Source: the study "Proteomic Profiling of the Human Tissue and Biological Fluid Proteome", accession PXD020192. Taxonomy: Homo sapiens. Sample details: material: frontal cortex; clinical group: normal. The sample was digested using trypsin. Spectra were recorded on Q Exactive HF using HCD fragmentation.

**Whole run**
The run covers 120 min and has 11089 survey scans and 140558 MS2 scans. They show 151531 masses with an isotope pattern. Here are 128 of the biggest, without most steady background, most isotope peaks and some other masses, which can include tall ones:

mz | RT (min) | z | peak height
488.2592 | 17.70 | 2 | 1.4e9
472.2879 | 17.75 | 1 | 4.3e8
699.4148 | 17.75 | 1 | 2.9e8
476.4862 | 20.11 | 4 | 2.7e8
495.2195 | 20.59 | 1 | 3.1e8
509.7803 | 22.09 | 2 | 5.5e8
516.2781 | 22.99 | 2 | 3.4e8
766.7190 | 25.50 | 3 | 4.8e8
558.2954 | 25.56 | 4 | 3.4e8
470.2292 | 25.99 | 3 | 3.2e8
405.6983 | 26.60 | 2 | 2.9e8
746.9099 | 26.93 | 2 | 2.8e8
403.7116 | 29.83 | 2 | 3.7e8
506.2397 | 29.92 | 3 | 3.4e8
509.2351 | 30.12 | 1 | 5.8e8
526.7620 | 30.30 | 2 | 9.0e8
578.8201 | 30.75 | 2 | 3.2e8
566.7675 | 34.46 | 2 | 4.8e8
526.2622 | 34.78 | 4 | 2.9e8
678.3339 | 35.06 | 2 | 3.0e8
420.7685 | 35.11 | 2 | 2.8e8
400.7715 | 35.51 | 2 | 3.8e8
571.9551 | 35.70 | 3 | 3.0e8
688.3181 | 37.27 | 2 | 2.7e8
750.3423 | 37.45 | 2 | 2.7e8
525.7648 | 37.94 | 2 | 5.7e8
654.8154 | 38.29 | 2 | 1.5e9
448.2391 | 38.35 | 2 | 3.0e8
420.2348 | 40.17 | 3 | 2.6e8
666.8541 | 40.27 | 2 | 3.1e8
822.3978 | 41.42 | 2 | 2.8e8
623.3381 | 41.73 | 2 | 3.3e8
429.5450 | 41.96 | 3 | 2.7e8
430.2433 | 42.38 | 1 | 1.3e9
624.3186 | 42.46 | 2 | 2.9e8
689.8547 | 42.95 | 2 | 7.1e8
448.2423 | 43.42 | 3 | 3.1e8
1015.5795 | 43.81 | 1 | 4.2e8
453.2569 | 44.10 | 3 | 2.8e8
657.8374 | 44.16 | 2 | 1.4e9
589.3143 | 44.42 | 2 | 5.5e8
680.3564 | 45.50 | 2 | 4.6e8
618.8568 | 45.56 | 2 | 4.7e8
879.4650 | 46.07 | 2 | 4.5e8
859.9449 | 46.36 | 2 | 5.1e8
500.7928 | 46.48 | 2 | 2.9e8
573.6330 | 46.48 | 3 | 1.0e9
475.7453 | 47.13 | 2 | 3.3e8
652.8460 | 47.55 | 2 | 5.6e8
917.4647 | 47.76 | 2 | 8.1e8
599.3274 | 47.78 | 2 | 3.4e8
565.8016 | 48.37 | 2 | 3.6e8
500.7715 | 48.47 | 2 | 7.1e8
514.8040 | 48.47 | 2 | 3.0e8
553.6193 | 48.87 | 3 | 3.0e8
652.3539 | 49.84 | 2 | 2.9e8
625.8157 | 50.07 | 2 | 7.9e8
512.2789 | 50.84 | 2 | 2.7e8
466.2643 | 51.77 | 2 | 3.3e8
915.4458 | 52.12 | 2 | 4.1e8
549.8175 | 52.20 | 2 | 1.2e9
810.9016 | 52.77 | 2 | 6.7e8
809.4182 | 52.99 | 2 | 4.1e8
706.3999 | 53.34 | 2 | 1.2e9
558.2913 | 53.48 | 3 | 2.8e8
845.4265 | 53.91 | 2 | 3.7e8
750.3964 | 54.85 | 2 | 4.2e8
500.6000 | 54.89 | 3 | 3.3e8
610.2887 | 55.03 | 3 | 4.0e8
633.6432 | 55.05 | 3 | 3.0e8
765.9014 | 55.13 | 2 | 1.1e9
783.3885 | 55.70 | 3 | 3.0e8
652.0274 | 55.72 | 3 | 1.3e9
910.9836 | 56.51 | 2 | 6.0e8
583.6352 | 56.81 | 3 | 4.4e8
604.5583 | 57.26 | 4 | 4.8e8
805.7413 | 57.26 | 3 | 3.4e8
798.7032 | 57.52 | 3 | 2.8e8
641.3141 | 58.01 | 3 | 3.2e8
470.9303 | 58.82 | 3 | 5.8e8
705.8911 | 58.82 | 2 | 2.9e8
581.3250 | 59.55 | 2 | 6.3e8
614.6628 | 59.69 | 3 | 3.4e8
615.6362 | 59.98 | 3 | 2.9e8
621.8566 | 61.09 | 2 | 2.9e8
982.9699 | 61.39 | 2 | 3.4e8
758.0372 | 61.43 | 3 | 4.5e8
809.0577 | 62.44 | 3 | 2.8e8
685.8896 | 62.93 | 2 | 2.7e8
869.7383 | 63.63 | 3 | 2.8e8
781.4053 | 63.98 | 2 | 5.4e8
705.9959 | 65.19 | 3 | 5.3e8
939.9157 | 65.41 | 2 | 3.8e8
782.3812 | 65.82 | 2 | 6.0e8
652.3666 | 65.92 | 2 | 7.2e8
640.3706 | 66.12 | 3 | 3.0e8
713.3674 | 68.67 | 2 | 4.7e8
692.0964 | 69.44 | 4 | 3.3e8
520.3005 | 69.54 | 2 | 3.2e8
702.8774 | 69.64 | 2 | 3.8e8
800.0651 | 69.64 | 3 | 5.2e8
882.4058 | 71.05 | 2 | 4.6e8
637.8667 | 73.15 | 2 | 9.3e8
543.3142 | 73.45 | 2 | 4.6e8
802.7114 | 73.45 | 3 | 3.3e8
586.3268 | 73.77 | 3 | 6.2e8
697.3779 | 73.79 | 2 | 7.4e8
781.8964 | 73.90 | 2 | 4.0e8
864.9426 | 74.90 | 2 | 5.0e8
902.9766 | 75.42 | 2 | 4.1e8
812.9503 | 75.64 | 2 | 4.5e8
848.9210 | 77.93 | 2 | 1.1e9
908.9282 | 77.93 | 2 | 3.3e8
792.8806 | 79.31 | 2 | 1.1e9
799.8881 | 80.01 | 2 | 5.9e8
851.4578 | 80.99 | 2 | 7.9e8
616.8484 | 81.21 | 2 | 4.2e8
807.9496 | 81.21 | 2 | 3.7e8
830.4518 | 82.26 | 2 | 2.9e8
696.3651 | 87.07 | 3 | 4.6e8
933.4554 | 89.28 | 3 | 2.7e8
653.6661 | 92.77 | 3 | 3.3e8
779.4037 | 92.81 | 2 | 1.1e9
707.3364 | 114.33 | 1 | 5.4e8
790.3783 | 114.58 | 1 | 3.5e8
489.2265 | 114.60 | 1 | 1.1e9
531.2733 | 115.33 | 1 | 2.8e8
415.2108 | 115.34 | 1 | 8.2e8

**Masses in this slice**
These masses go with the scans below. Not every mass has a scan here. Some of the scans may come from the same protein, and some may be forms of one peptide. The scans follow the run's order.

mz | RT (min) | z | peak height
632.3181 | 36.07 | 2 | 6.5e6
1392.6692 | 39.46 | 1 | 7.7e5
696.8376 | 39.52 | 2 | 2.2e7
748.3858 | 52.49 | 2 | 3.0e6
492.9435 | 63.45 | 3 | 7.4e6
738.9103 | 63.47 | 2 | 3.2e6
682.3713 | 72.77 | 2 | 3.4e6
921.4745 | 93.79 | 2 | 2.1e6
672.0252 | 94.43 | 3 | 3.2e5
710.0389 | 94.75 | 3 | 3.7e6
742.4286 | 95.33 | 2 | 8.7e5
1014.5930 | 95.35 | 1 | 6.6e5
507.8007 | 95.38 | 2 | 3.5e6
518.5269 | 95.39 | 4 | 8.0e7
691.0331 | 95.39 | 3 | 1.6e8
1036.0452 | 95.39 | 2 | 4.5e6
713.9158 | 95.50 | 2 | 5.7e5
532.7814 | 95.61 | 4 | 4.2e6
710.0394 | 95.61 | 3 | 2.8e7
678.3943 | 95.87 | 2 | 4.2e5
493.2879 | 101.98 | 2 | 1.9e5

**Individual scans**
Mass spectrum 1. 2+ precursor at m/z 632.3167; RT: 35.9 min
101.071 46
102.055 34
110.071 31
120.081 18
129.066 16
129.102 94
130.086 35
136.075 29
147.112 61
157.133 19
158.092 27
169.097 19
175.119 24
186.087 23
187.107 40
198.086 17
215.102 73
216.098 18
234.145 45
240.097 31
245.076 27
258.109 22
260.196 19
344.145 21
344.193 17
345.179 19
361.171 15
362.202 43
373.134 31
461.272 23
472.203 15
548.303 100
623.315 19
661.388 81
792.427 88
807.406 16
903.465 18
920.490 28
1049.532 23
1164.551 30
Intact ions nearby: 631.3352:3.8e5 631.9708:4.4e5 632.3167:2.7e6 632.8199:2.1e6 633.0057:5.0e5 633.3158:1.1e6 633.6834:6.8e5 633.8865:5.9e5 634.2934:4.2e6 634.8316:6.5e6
Suggested sequence: VDEQMLSVQSK
How sure: 99%
Source protein: Tubulin beta-4A chain (TUBB4A, P04350)
Fragment assignments: immonium Q (101.071); immonium E (102.055); y1-H2O+ (129.102); y1-NH3+ (130.086); y1+ (147.112); a2+ (187.107); int(QS-H2O) (198.086); b2+ (215.102); int(QS) (216.098); y2+ (234.145); int(EQ-H2O) (240.097); int(DE) (245.076); int(EQ) (258.109); b3+ (344.145); y3-H2O+ (344.193); y3-NH3+ (345.179); y3+ (362.202); int(DEQ) (373.134); y4+ (461.272); b4+ (472.203); y5+ (548.303); precursor-H2O++ (623.315); y6+ (661.388); y7+ (792.427); y8-NH3+ (903.465); y8+ (920.490); y9+ (1049.532); y10+ (1164.551)

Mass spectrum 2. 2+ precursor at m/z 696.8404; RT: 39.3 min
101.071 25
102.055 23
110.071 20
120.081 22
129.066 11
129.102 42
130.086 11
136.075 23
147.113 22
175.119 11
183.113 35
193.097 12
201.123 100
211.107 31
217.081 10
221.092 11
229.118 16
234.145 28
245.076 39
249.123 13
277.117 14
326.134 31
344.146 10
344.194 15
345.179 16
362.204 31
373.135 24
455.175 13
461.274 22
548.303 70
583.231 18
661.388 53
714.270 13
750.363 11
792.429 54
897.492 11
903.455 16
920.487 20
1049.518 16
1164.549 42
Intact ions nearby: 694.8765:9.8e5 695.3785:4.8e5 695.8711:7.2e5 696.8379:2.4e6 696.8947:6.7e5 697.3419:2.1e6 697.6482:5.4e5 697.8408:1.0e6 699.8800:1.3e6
Against scan 1, the neutral mass is about 129.05 Da heavier. Recurring here: that scan's y2+, y3+, y4+, y5+, y6+, y7+, y8+ and y10+. Shifted by that mass: scan 1's b2+ to 344.146 (b3+ here).
Suggested sequence: EVDEQMLSVQSK
How sure: 99%
Source protein: Tubulin beta-4A chain (TUBB4A, P04350)
Fragment assignments: immonium Q (101.071); a1+ (102.055); y1-H2O+ (129.102); y1-NH3+ (130.086); y1+ (147.113); a2+ (201.123); b2-H2O+ (211.107); int(DE-CO) (217.081); b2+ (229.118); y2+ (234.145); int(DE) (245.076); b3-H2O+ (326.134); b3+ (344.146); y3-H2O+ (344.194); y3-NH3+ (345.179); y3+ (362.204); int(DEQ) (373.135); b4-H2O+ (455.175); y4+ (461.274); y5+ (548.303); b5-H2O+ (583.231); y6+ (661.388); b6-H2O+ (714.270); y7+ (792.429); y8-NH3+ (903.455); y8+ (920.487); y10+ (1164.549)

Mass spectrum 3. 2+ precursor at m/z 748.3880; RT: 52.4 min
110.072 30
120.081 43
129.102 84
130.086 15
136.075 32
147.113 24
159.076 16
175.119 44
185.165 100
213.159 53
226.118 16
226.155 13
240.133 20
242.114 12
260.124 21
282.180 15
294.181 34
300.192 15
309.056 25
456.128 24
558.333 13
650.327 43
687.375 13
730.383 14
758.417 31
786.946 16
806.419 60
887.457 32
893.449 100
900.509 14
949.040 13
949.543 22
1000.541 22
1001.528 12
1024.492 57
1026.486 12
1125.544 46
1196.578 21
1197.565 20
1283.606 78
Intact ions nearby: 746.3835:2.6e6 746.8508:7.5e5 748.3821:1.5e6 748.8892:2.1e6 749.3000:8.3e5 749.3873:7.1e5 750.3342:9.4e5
Suggested sequence: LVSATMSGVTTC[+57.0215]LR
How sure: 99%
Source protein: Tubulin beta-4A chain (TUBB4A, P04350) (or a close relative)
Fragment assignments: int(SA) (159.076); y1+ (175.119); a2+ (185.165); b2+ (213.159); int(SAT-H2O) (242.114); int(SAT) (260.124); b3-H2O+ (282.180); b3+ (300.192); y5+ (650.327); y7+ (806.419); y8+ (893.449); y9+ (1024.492); y10+ (1125.544); y11+ (1196.578); y12+ (1283.606)

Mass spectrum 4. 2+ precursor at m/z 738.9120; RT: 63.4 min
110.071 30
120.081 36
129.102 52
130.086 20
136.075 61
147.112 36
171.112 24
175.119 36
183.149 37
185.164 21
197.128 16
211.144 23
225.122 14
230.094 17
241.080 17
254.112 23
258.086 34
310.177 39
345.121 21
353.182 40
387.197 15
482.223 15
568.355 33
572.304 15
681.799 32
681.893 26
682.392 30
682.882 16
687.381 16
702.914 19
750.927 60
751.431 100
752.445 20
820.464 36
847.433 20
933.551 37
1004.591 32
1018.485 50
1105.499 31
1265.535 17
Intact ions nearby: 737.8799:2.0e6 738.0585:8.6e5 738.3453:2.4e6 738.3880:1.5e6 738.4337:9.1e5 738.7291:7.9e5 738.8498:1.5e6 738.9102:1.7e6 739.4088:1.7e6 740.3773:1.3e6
Suggested sequence: IGNSTAIQELFKR
How sure: 85%
Next best: something unlisted [15%]
Source protein: Tubulin beta-4A chain (TUBB4A, P04350) (or a close relative)
Fragment assignments: immonium F (120.081); b2+ (171.112); y1+ (175.119); y6+ (820.464); y7+ (933.551); y8+ (1004.591)

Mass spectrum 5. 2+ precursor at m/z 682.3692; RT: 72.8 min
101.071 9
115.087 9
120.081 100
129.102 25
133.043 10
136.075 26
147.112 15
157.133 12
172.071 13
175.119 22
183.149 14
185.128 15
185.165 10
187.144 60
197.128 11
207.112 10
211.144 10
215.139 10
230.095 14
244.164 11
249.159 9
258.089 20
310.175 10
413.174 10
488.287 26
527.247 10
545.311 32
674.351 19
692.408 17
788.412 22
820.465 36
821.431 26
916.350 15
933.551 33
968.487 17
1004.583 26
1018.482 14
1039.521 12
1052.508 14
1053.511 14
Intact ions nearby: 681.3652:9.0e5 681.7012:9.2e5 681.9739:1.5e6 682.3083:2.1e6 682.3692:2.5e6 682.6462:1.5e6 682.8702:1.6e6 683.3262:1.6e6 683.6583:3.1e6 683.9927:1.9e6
Compared with scan 4, the neutral mass is about 113.09 Da lighter. Recurring here: scan 4's y1+, y6+, y7+ and y8+.
Suggested sequence: GNSTAIQELFKR
How sure: 99%
Source protein: Tubulin beta-4A chain (TUBB4A, P04350) (or a close relative)
Fragment assignments: immonium Q (101.071); immonium F (120.081); b2+ (172.071); y1+ (175.119); b5-H2O+ (413.174); b6-NH3+ (527.247); y5+ (692.408); y6+ (820.465); y7+ (933.551); y8+ (1004.583)

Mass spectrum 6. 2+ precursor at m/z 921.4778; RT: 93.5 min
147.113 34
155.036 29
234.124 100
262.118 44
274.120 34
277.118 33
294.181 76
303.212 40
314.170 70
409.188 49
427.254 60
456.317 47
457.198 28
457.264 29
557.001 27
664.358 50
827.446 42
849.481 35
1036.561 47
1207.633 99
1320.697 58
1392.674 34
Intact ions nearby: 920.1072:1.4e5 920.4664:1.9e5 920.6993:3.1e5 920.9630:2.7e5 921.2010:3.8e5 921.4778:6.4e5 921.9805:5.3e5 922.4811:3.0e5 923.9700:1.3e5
Suggested sequence: MAATFIGNSTAIQELFK
How sure: 90%
Source protein: Tubulin beta-4A chain (TUBB4A, P04350)
Fragment assignments: y1+ (147.113); b3+ (274.120); y2+ (294.181); y5+ (664.358); y9+ (1036.561); y11+ (1207.633); y12+ (1320.697)

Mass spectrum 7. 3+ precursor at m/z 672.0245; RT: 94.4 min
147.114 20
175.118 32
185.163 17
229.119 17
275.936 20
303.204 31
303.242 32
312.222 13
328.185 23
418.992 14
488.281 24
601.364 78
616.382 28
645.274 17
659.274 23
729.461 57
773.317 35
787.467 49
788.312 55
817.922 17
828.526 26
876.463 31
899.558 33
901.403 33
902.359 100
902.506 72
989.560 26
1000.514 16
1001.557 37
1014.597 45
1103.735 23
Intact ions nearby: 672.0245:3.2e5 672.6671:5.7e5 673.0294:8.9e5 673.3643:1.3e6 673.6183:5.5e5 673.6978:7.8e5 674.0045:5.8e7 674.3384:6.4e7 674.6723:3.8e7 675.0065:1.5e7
Suggested sequence: HYTEGAELVDAVLDVVRK
How sure: 99%
Source protein: Tubulin beta-4A chain (TUBB4A, P04350) (or a close relative)
Fragment assignments: y1+ (147.114); int(LVD) (328.185); y5+ (616.382); b6+ (659.274); y6+ (729.461); b7+ (788.312); y7+ (828.526); y8+ (899.558); b8+ (901.403); y9+ (1014.597)

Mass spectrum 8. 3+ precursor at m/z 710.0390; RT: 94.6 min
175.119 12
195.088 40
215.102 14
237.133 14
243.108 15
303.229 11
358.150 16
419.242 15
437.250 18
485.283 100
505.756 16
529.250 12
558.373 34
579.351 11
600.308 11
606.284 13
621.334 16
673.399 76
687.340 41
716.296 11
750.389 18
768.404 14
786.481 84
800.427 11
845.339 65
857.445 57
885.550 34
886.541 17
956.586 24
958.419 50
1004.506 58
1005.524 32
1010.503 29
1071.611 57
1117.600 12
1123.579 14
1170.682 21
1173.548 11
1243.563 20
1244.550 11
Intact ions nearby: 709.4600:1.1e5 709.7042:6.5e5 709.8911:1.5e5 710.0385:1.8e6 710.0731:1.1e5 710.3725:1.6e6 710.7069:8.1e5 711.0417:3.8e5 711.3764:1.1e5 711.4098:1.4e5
Suggested sequence: HVSLPSFNQLFGLSDPVNR isolated at M+1
How sure: 90%
Source protein: Protein phosphatase 1F (PPM1F, P49593)
Fragment assignments: y1+ (175.119); b2+ (237.133); int(NQ) (243.108); b4-H2O+ (419.242); b4+ (437.250); y4+ (485.283); b9++ (505.756); y5+ (600.308); b6+ (621.334); y6+ (687.340); b7-H2O+ (750.389); b7+ (768.404); y7+ (800.427); y8+ (857.445); y9+ (1004.506); b9+ (1010.503); y10+ (1117.600); b10+ (1123.579)

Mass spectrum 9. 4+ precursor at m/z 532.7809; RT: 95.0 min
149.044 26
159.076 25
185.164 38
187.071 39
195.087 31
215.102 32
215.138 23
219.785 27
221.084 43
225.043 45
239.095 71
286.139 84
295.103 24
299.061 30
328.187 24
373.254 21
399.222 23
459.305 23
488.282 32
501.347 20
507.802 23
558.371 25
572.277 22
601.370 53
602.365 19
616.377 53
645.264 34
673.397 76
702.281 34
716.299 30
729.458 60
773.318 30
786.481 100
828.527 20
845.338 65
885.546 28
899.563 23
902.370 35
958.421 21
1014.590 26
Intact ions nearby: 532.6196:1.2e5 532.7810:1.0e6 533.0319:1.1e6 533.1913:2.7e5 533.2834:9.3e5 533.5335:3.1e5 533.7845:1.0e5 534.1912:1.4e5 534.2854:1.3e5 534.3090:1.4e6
Suggested sequence: not identified

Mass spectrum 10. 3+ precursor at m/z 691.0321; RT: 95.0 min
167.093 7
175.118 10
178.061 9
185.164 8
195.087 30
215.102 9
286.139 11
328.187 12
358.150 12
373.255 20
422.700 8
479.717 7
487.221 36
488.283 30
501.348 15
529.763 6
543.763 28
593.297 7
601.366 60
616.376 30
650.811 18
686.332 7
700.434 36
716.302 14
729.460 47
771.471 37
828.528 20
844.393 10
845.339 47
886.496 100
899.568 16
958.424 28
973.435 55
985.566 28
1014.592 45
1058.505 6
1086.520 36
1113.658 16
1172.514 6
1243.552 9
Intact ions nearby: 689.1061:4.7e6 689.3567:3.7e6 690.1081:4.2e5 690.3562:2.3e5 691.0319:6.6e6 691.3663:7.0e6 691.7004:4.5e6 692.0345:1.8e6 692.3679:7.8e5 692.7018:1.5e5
Relative to scan 7, this peptide measures about 57.02 Da heavier. The peaks in common include that scan's y5+, y6+, y7+, y8+ and y9+. Moved by the same mass: scan 7's b6+ to 716.302 (b7+ here), b7+ to 845.339 (b8+ here), b8+ to 958.424 (b9+ here).
Suggested sequence: GHYTEGAELVDAVLDVVRK
How sure: 99%
Source protein: Tubulin beta-4A chain (TUBB4A, P04350) (or a close relative)
Fragment assignments: a2+ (167.093); b2+ (195.087); int(VDA) (286.139); int(LVD) (328.187); b3+ (358.150); b9++ (479.717); y4+ (501.348); y5+ (616.376); b7+ (716.302); y6+ (729.460); y7+ (828.528); b8+ (845.339); y8+ (899.568); b9+ (958.424); y9+ (1014.592); y10+ (1113.658); b11+ (1172.514); b12+ (1243.552)

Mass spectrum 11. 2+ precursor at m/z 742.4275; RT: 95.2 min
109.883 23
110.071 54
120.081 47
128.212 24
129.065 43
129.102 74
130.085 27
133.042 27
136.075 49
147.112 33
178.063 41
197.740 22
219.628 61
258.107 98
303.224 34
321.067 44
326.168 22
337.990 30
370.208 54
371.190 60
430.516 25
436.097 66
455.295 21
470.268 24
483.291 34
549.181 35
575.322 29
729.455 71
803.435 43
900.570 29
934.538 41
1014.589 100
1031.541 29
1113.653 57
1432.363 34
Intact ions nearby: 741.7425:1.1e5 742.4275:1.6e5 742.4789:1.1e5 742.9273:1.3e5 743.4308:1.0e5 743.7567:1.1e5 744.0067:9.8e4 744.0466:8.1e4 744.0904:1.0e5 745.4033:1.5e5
Against scan 7, the neutral mass is about 530.21 Da lighter. The peaks in common include that scan's y1+, y6+ and y9+. Moved by the same mass: scan 7's b6+ to 129.065 (b2+ here), b7+ to 258.107 (b3+ here), b8+ to 371.190 (b4+ here).
Suggested sequence: GAELVDAVLDVVRK
How sure: 90%
Source protein: Tubulin beta-4A chain (TUBB4A, P04350) (or a close relative)
Fragment assignments: b2+ (129.065); y1-H2O+ (129.102); y1-NH3+ (130.085); y1+ (147.112); b3+ (258.107); b4+ (371.190); int(DVVR) (470.268); y6+ (729.455); y9+ (1014.589); y10+ (1113.653)

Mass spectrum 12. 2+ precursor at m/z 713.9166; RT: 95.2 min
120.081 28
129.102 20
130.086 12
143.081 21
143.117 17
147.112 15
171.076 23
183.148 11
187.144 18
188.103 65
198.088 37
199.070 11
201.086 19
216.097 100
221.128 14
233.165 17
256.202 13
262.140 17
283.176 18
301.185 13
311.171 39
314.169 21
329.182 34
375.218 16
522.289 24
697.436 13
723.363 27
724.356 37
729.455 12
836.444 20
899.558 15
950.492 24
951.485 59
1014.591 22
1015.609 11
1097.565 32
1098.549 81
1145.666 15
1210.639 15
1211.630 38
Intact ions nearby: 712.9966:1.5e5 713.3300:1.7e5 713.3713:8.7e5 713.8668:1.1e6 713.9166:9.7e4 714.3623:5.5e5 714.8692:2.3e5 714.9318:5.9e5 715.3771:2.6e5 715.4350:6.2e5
Against scan 11, this peptide measures about 57.02 Da lighter. Recurring here: that scan's y1+, y6+ and y9+. Moved by the same mass: scan 11's b3+ to 201.086 (b2+ here), b4+ to 314.169 (b3+ here).
Suggested sequence: AELVDAVLDVVRK
How sure: 90%
Source protein: Tubulin beta-4A chain (TUBB4A, P04350) (or a close relative)
Fragment assignments: y1-H2O+ (129.102); y1-NH3+ (130.086); y1+ (147.112); b2+ (201.086); b3+ (314.169); y6+ (729.455); y8+ (899.558); y9+ (1014.591)

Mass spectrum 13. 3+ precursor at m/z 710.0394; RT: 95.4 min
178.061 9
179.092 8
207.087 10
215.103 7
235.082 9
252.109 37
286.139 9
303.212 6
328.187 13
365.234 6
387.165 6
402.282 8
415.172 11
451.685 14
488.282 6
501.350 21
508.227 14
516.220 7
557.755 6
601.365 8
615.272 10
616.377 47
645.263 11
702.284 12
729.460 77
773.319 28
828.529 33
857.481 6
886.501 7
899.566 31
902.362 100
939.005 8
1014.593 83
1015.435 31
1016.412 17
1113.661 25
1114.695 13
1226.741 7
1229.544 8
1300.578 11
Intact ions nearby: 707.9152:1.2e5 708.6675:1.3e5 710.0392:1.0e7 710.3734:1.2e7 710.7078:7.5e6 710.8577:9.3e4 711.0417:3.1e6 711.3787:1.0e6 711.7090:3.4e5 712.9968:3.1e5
Compared with scan 10, the neutral mass is about 57.02 Da heavier. Shared peaks include that scan's y4+, y5+, y6+, y7+, y8+, y9+ and y10+. Moved by the same mass, divided by the ion's charge: that scan's b2+ to 252.109, b3+ to 415.172, b7+ to 773.319, b8+ to 902.362, b9++ to 508.227.
Suggested sequence: [+57.0215]-GHYTEGAELVDAVLDVVRK
How sure: 60%
Next best: GH[+57.0215]YTEGAELVDAVLDVVRK [15%]; something unlisted [25%]
Source protein: Tubulin beta-4A chain (TUBB4A, P04350) (or a close relative), if the peptide is right
Fragment assignments, assuming the first: int(VD) (215.103); b2+ (252.109); int(VDA) (286.139); y2+ (303.212); int(LVD) (328.187); y6++ (365.234); b7++ (387.165); y3+ (402.282); b3+ (415.172); b8++ (451.685); y4+ (501.350); b9++ (508.227); b4+ (516.220); b10++ (557.755); b11++ (615.272); y5+ (616.377); b5+ (645.263); b6+ (702.284); y6+ (729.460); b7+ (773.319); y7+ (828.529); y8+ (899.566); b8+ (902.362); y17++ (939.005); y9+ (1014.593); y10+ (1113.661); y11+ (1226.741); b11+ (1229.544); b12+ (1300.578)

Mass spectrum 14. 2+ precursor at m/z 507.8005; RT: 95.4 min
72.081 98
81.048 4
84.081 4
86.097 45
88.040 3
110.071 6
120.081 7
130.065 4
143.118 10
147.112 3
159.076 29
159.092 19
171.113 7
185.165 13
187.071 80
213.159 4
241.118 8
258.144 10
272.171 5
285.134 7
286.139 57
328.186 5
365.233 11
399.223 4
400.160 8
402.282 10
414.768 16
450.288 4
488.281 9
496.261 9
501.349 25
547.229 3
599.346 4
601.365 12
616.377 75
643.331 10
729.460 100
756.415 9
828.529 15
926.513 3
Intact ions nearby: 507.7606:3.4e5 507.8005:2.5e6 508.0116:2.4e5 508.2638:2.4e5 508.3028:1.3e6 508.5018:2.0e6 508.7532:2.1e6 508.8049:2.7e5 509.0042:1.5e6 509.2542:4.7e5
Against scan 7, this peptide measures about 999.47 Da lighter. The peaks in common include scan 7's y1+, y5+, y6+ and y7+.
Suggested sequence: DAVLDVVRK
How sure: 99%
Source protein: Tubulin beta-4A chain (TUBB4A, P04350) (or a close relative)
Fragment assignments: immonium V (72.081); immonium K-NH3 (84.081); immonium L/I (86.097); a1+ (88.040); int(AV-CO) (143.118); y1+ (147.112); a2+ (159.076); int(AV) (171.113); int(VL-CO) (185.165); b2+ (187.071); int(VL) (213.159); a3+ (258.144); b3+ (286.139); int(VLD) (328.186); y6++ (365.233); b4+ (399.223); y3+ (402.282); y7++ (414.768); y8++ (450.288); y4+ (501.349); y5-NH3+ (599.346); y5+ (616.377); y6+ (729.460); y7+ (828.529)

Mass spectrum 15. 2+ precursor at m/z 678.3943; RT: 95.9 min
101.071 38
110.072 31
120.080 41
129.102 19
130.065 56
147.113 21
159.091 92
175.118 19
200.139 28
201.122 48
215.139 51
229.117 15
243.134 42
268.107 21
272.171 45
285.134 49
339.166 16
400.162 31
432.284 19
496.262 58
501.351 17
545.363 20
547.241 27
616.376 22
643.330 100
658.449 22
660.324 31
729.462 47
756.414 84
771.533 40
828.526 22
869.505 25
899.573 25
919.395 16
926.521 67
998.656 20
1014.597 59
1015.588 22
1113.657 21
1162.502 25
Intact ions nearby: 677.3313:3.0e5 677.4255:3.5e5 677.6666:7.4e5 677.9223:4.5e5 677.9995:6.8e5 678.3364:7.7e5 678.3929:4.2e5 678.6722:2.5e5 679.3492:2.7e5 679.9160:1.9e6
Against scan 12, the neutral mass is about 71.04 Da lighter. Shared peaks include that scan's y1+, y6+, y8+ and y9+.
Suggested sequence: ELVDAVLDVVRK
How sure: 99%
Source protein: Tubulin beta-4A chain (TUBB4A, P04350) (or a close relative)
Fragment assignments: y1-H2O+ (129.102); y1+ (147.113); a2+ (215.139); b2+ (243.134); y4+ (501.351); y5+ (616.376); y6+ (729.462); y7+ (828.526); y8+ (899.573); y9+ (1014.597); y10+ (1113.657)

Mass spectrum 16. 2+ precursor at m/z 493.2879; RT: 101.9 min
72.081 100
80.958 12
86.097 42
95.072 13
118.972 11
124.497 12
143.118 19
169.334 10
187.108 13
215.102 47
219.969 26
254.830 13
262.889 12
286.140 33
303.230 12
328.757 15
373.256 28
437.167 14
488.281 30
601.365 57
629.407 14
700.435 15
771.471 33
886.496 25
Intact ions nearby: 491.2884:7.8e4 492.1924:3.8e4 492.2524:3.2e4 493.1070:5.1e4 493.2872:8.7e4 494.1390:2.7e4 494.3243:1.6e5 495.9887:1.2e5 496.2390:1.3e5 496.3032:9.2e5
Suggested sequence: VDAVLDVVR
How sure: 99%
Source protein: Tubulin beta-4A chain (TUBB4A, P04350) (or a close relative)
Fragment assignments: immonium V (72.081); immonium L/I (86.097); a2+ (187.108); b2+ (215.102); b3+ (286.140); y3+ (373.256); y4+ (488.281); y5+ (601.365); y6+ (700.435); y7+ (771.471); y8+ (886.496)

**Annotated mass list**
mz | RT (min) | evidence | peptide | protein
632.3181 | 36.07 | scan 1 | VDEQMLSVQSK | TUBB4A
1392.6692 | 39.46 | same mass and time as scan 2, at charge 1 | EVDEQMLSVQSK | TUBB4A
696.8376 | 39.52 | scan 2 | EVDEQMLSVQSK | TUBB4A
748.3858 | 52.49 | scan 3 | LVSATMSGVTTC[+57.0215]LR | TUBB4A (or a close relative)
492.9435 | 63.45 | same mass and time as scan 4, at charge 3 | IGNSTAIQELFKR | TUBB4A (or a close relative)
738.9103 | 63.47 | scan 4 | IGNSTAIQELFKR | TUBB4A (or a close relative)
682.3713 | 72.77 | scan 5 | GNSTAIQELFKR | TUBB4A (or a close relative)
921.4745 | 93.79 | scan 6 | MAATFIGNSTAIQELFK | TUBB4A
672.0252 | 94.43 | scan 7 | HYTEGAELVDAVLDVVRK | TUBB4A (or a close relative)
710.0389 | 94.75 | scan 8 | HVSLPSFNQLFGLSDPVNR isolated at M+1 | PPM1F
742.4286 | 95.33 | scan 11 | GAELVDAVLDVVRK | TUBB4A (or a close relative)
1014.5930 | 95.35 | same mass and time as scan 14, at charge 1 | DAVLDVVRK | TUBB4A (or a close relative)
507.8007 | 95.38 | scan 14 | DAVLDVVRK | TUBB4A (or a close relative)
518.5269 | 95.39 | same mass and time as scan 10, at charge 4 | GHYTEGAELVDAVLDVVRK | TUBB4A (or a close relative)
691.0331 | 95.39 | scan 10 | GHYTEGAELVDAVLDVVRK | TUBB4A (or a close relative)
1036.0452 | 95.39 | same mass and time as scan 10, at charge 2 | GHYTEGAELVDAVLDVVRK | TUBB4A (or a close relative)
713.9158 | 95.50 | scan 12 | AELVDAVLDVVRK | TUBB4A (or a close relative)
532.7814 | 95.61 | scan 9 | unknown | -
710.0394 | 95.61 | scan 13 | [+57.0215]-GHYTEGAELVDAVLDVVRK (uncertain) | TUBB4A (or a close relative), if the peptide is right
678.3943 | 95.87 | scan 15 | ELVDAVLDVVRK | TUBB4A (or a close relative)
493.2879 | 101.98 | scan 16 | VDAVLDVVR | TUBB4A (or a close relative)

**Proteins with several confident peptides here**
- Scans 1, 2, 3, 4, 5, 6, 7, 10, 11, 12, 14, 15 and 16: 13 peptides of Tubulin beta-4A chain (TUBB4A, P04350). These scans cover residues 104-122, 228-241, 325-336 and 363-380 of its 444 residues. 10 of the peptides could also come from a close relative. Scan 13 may belong here too.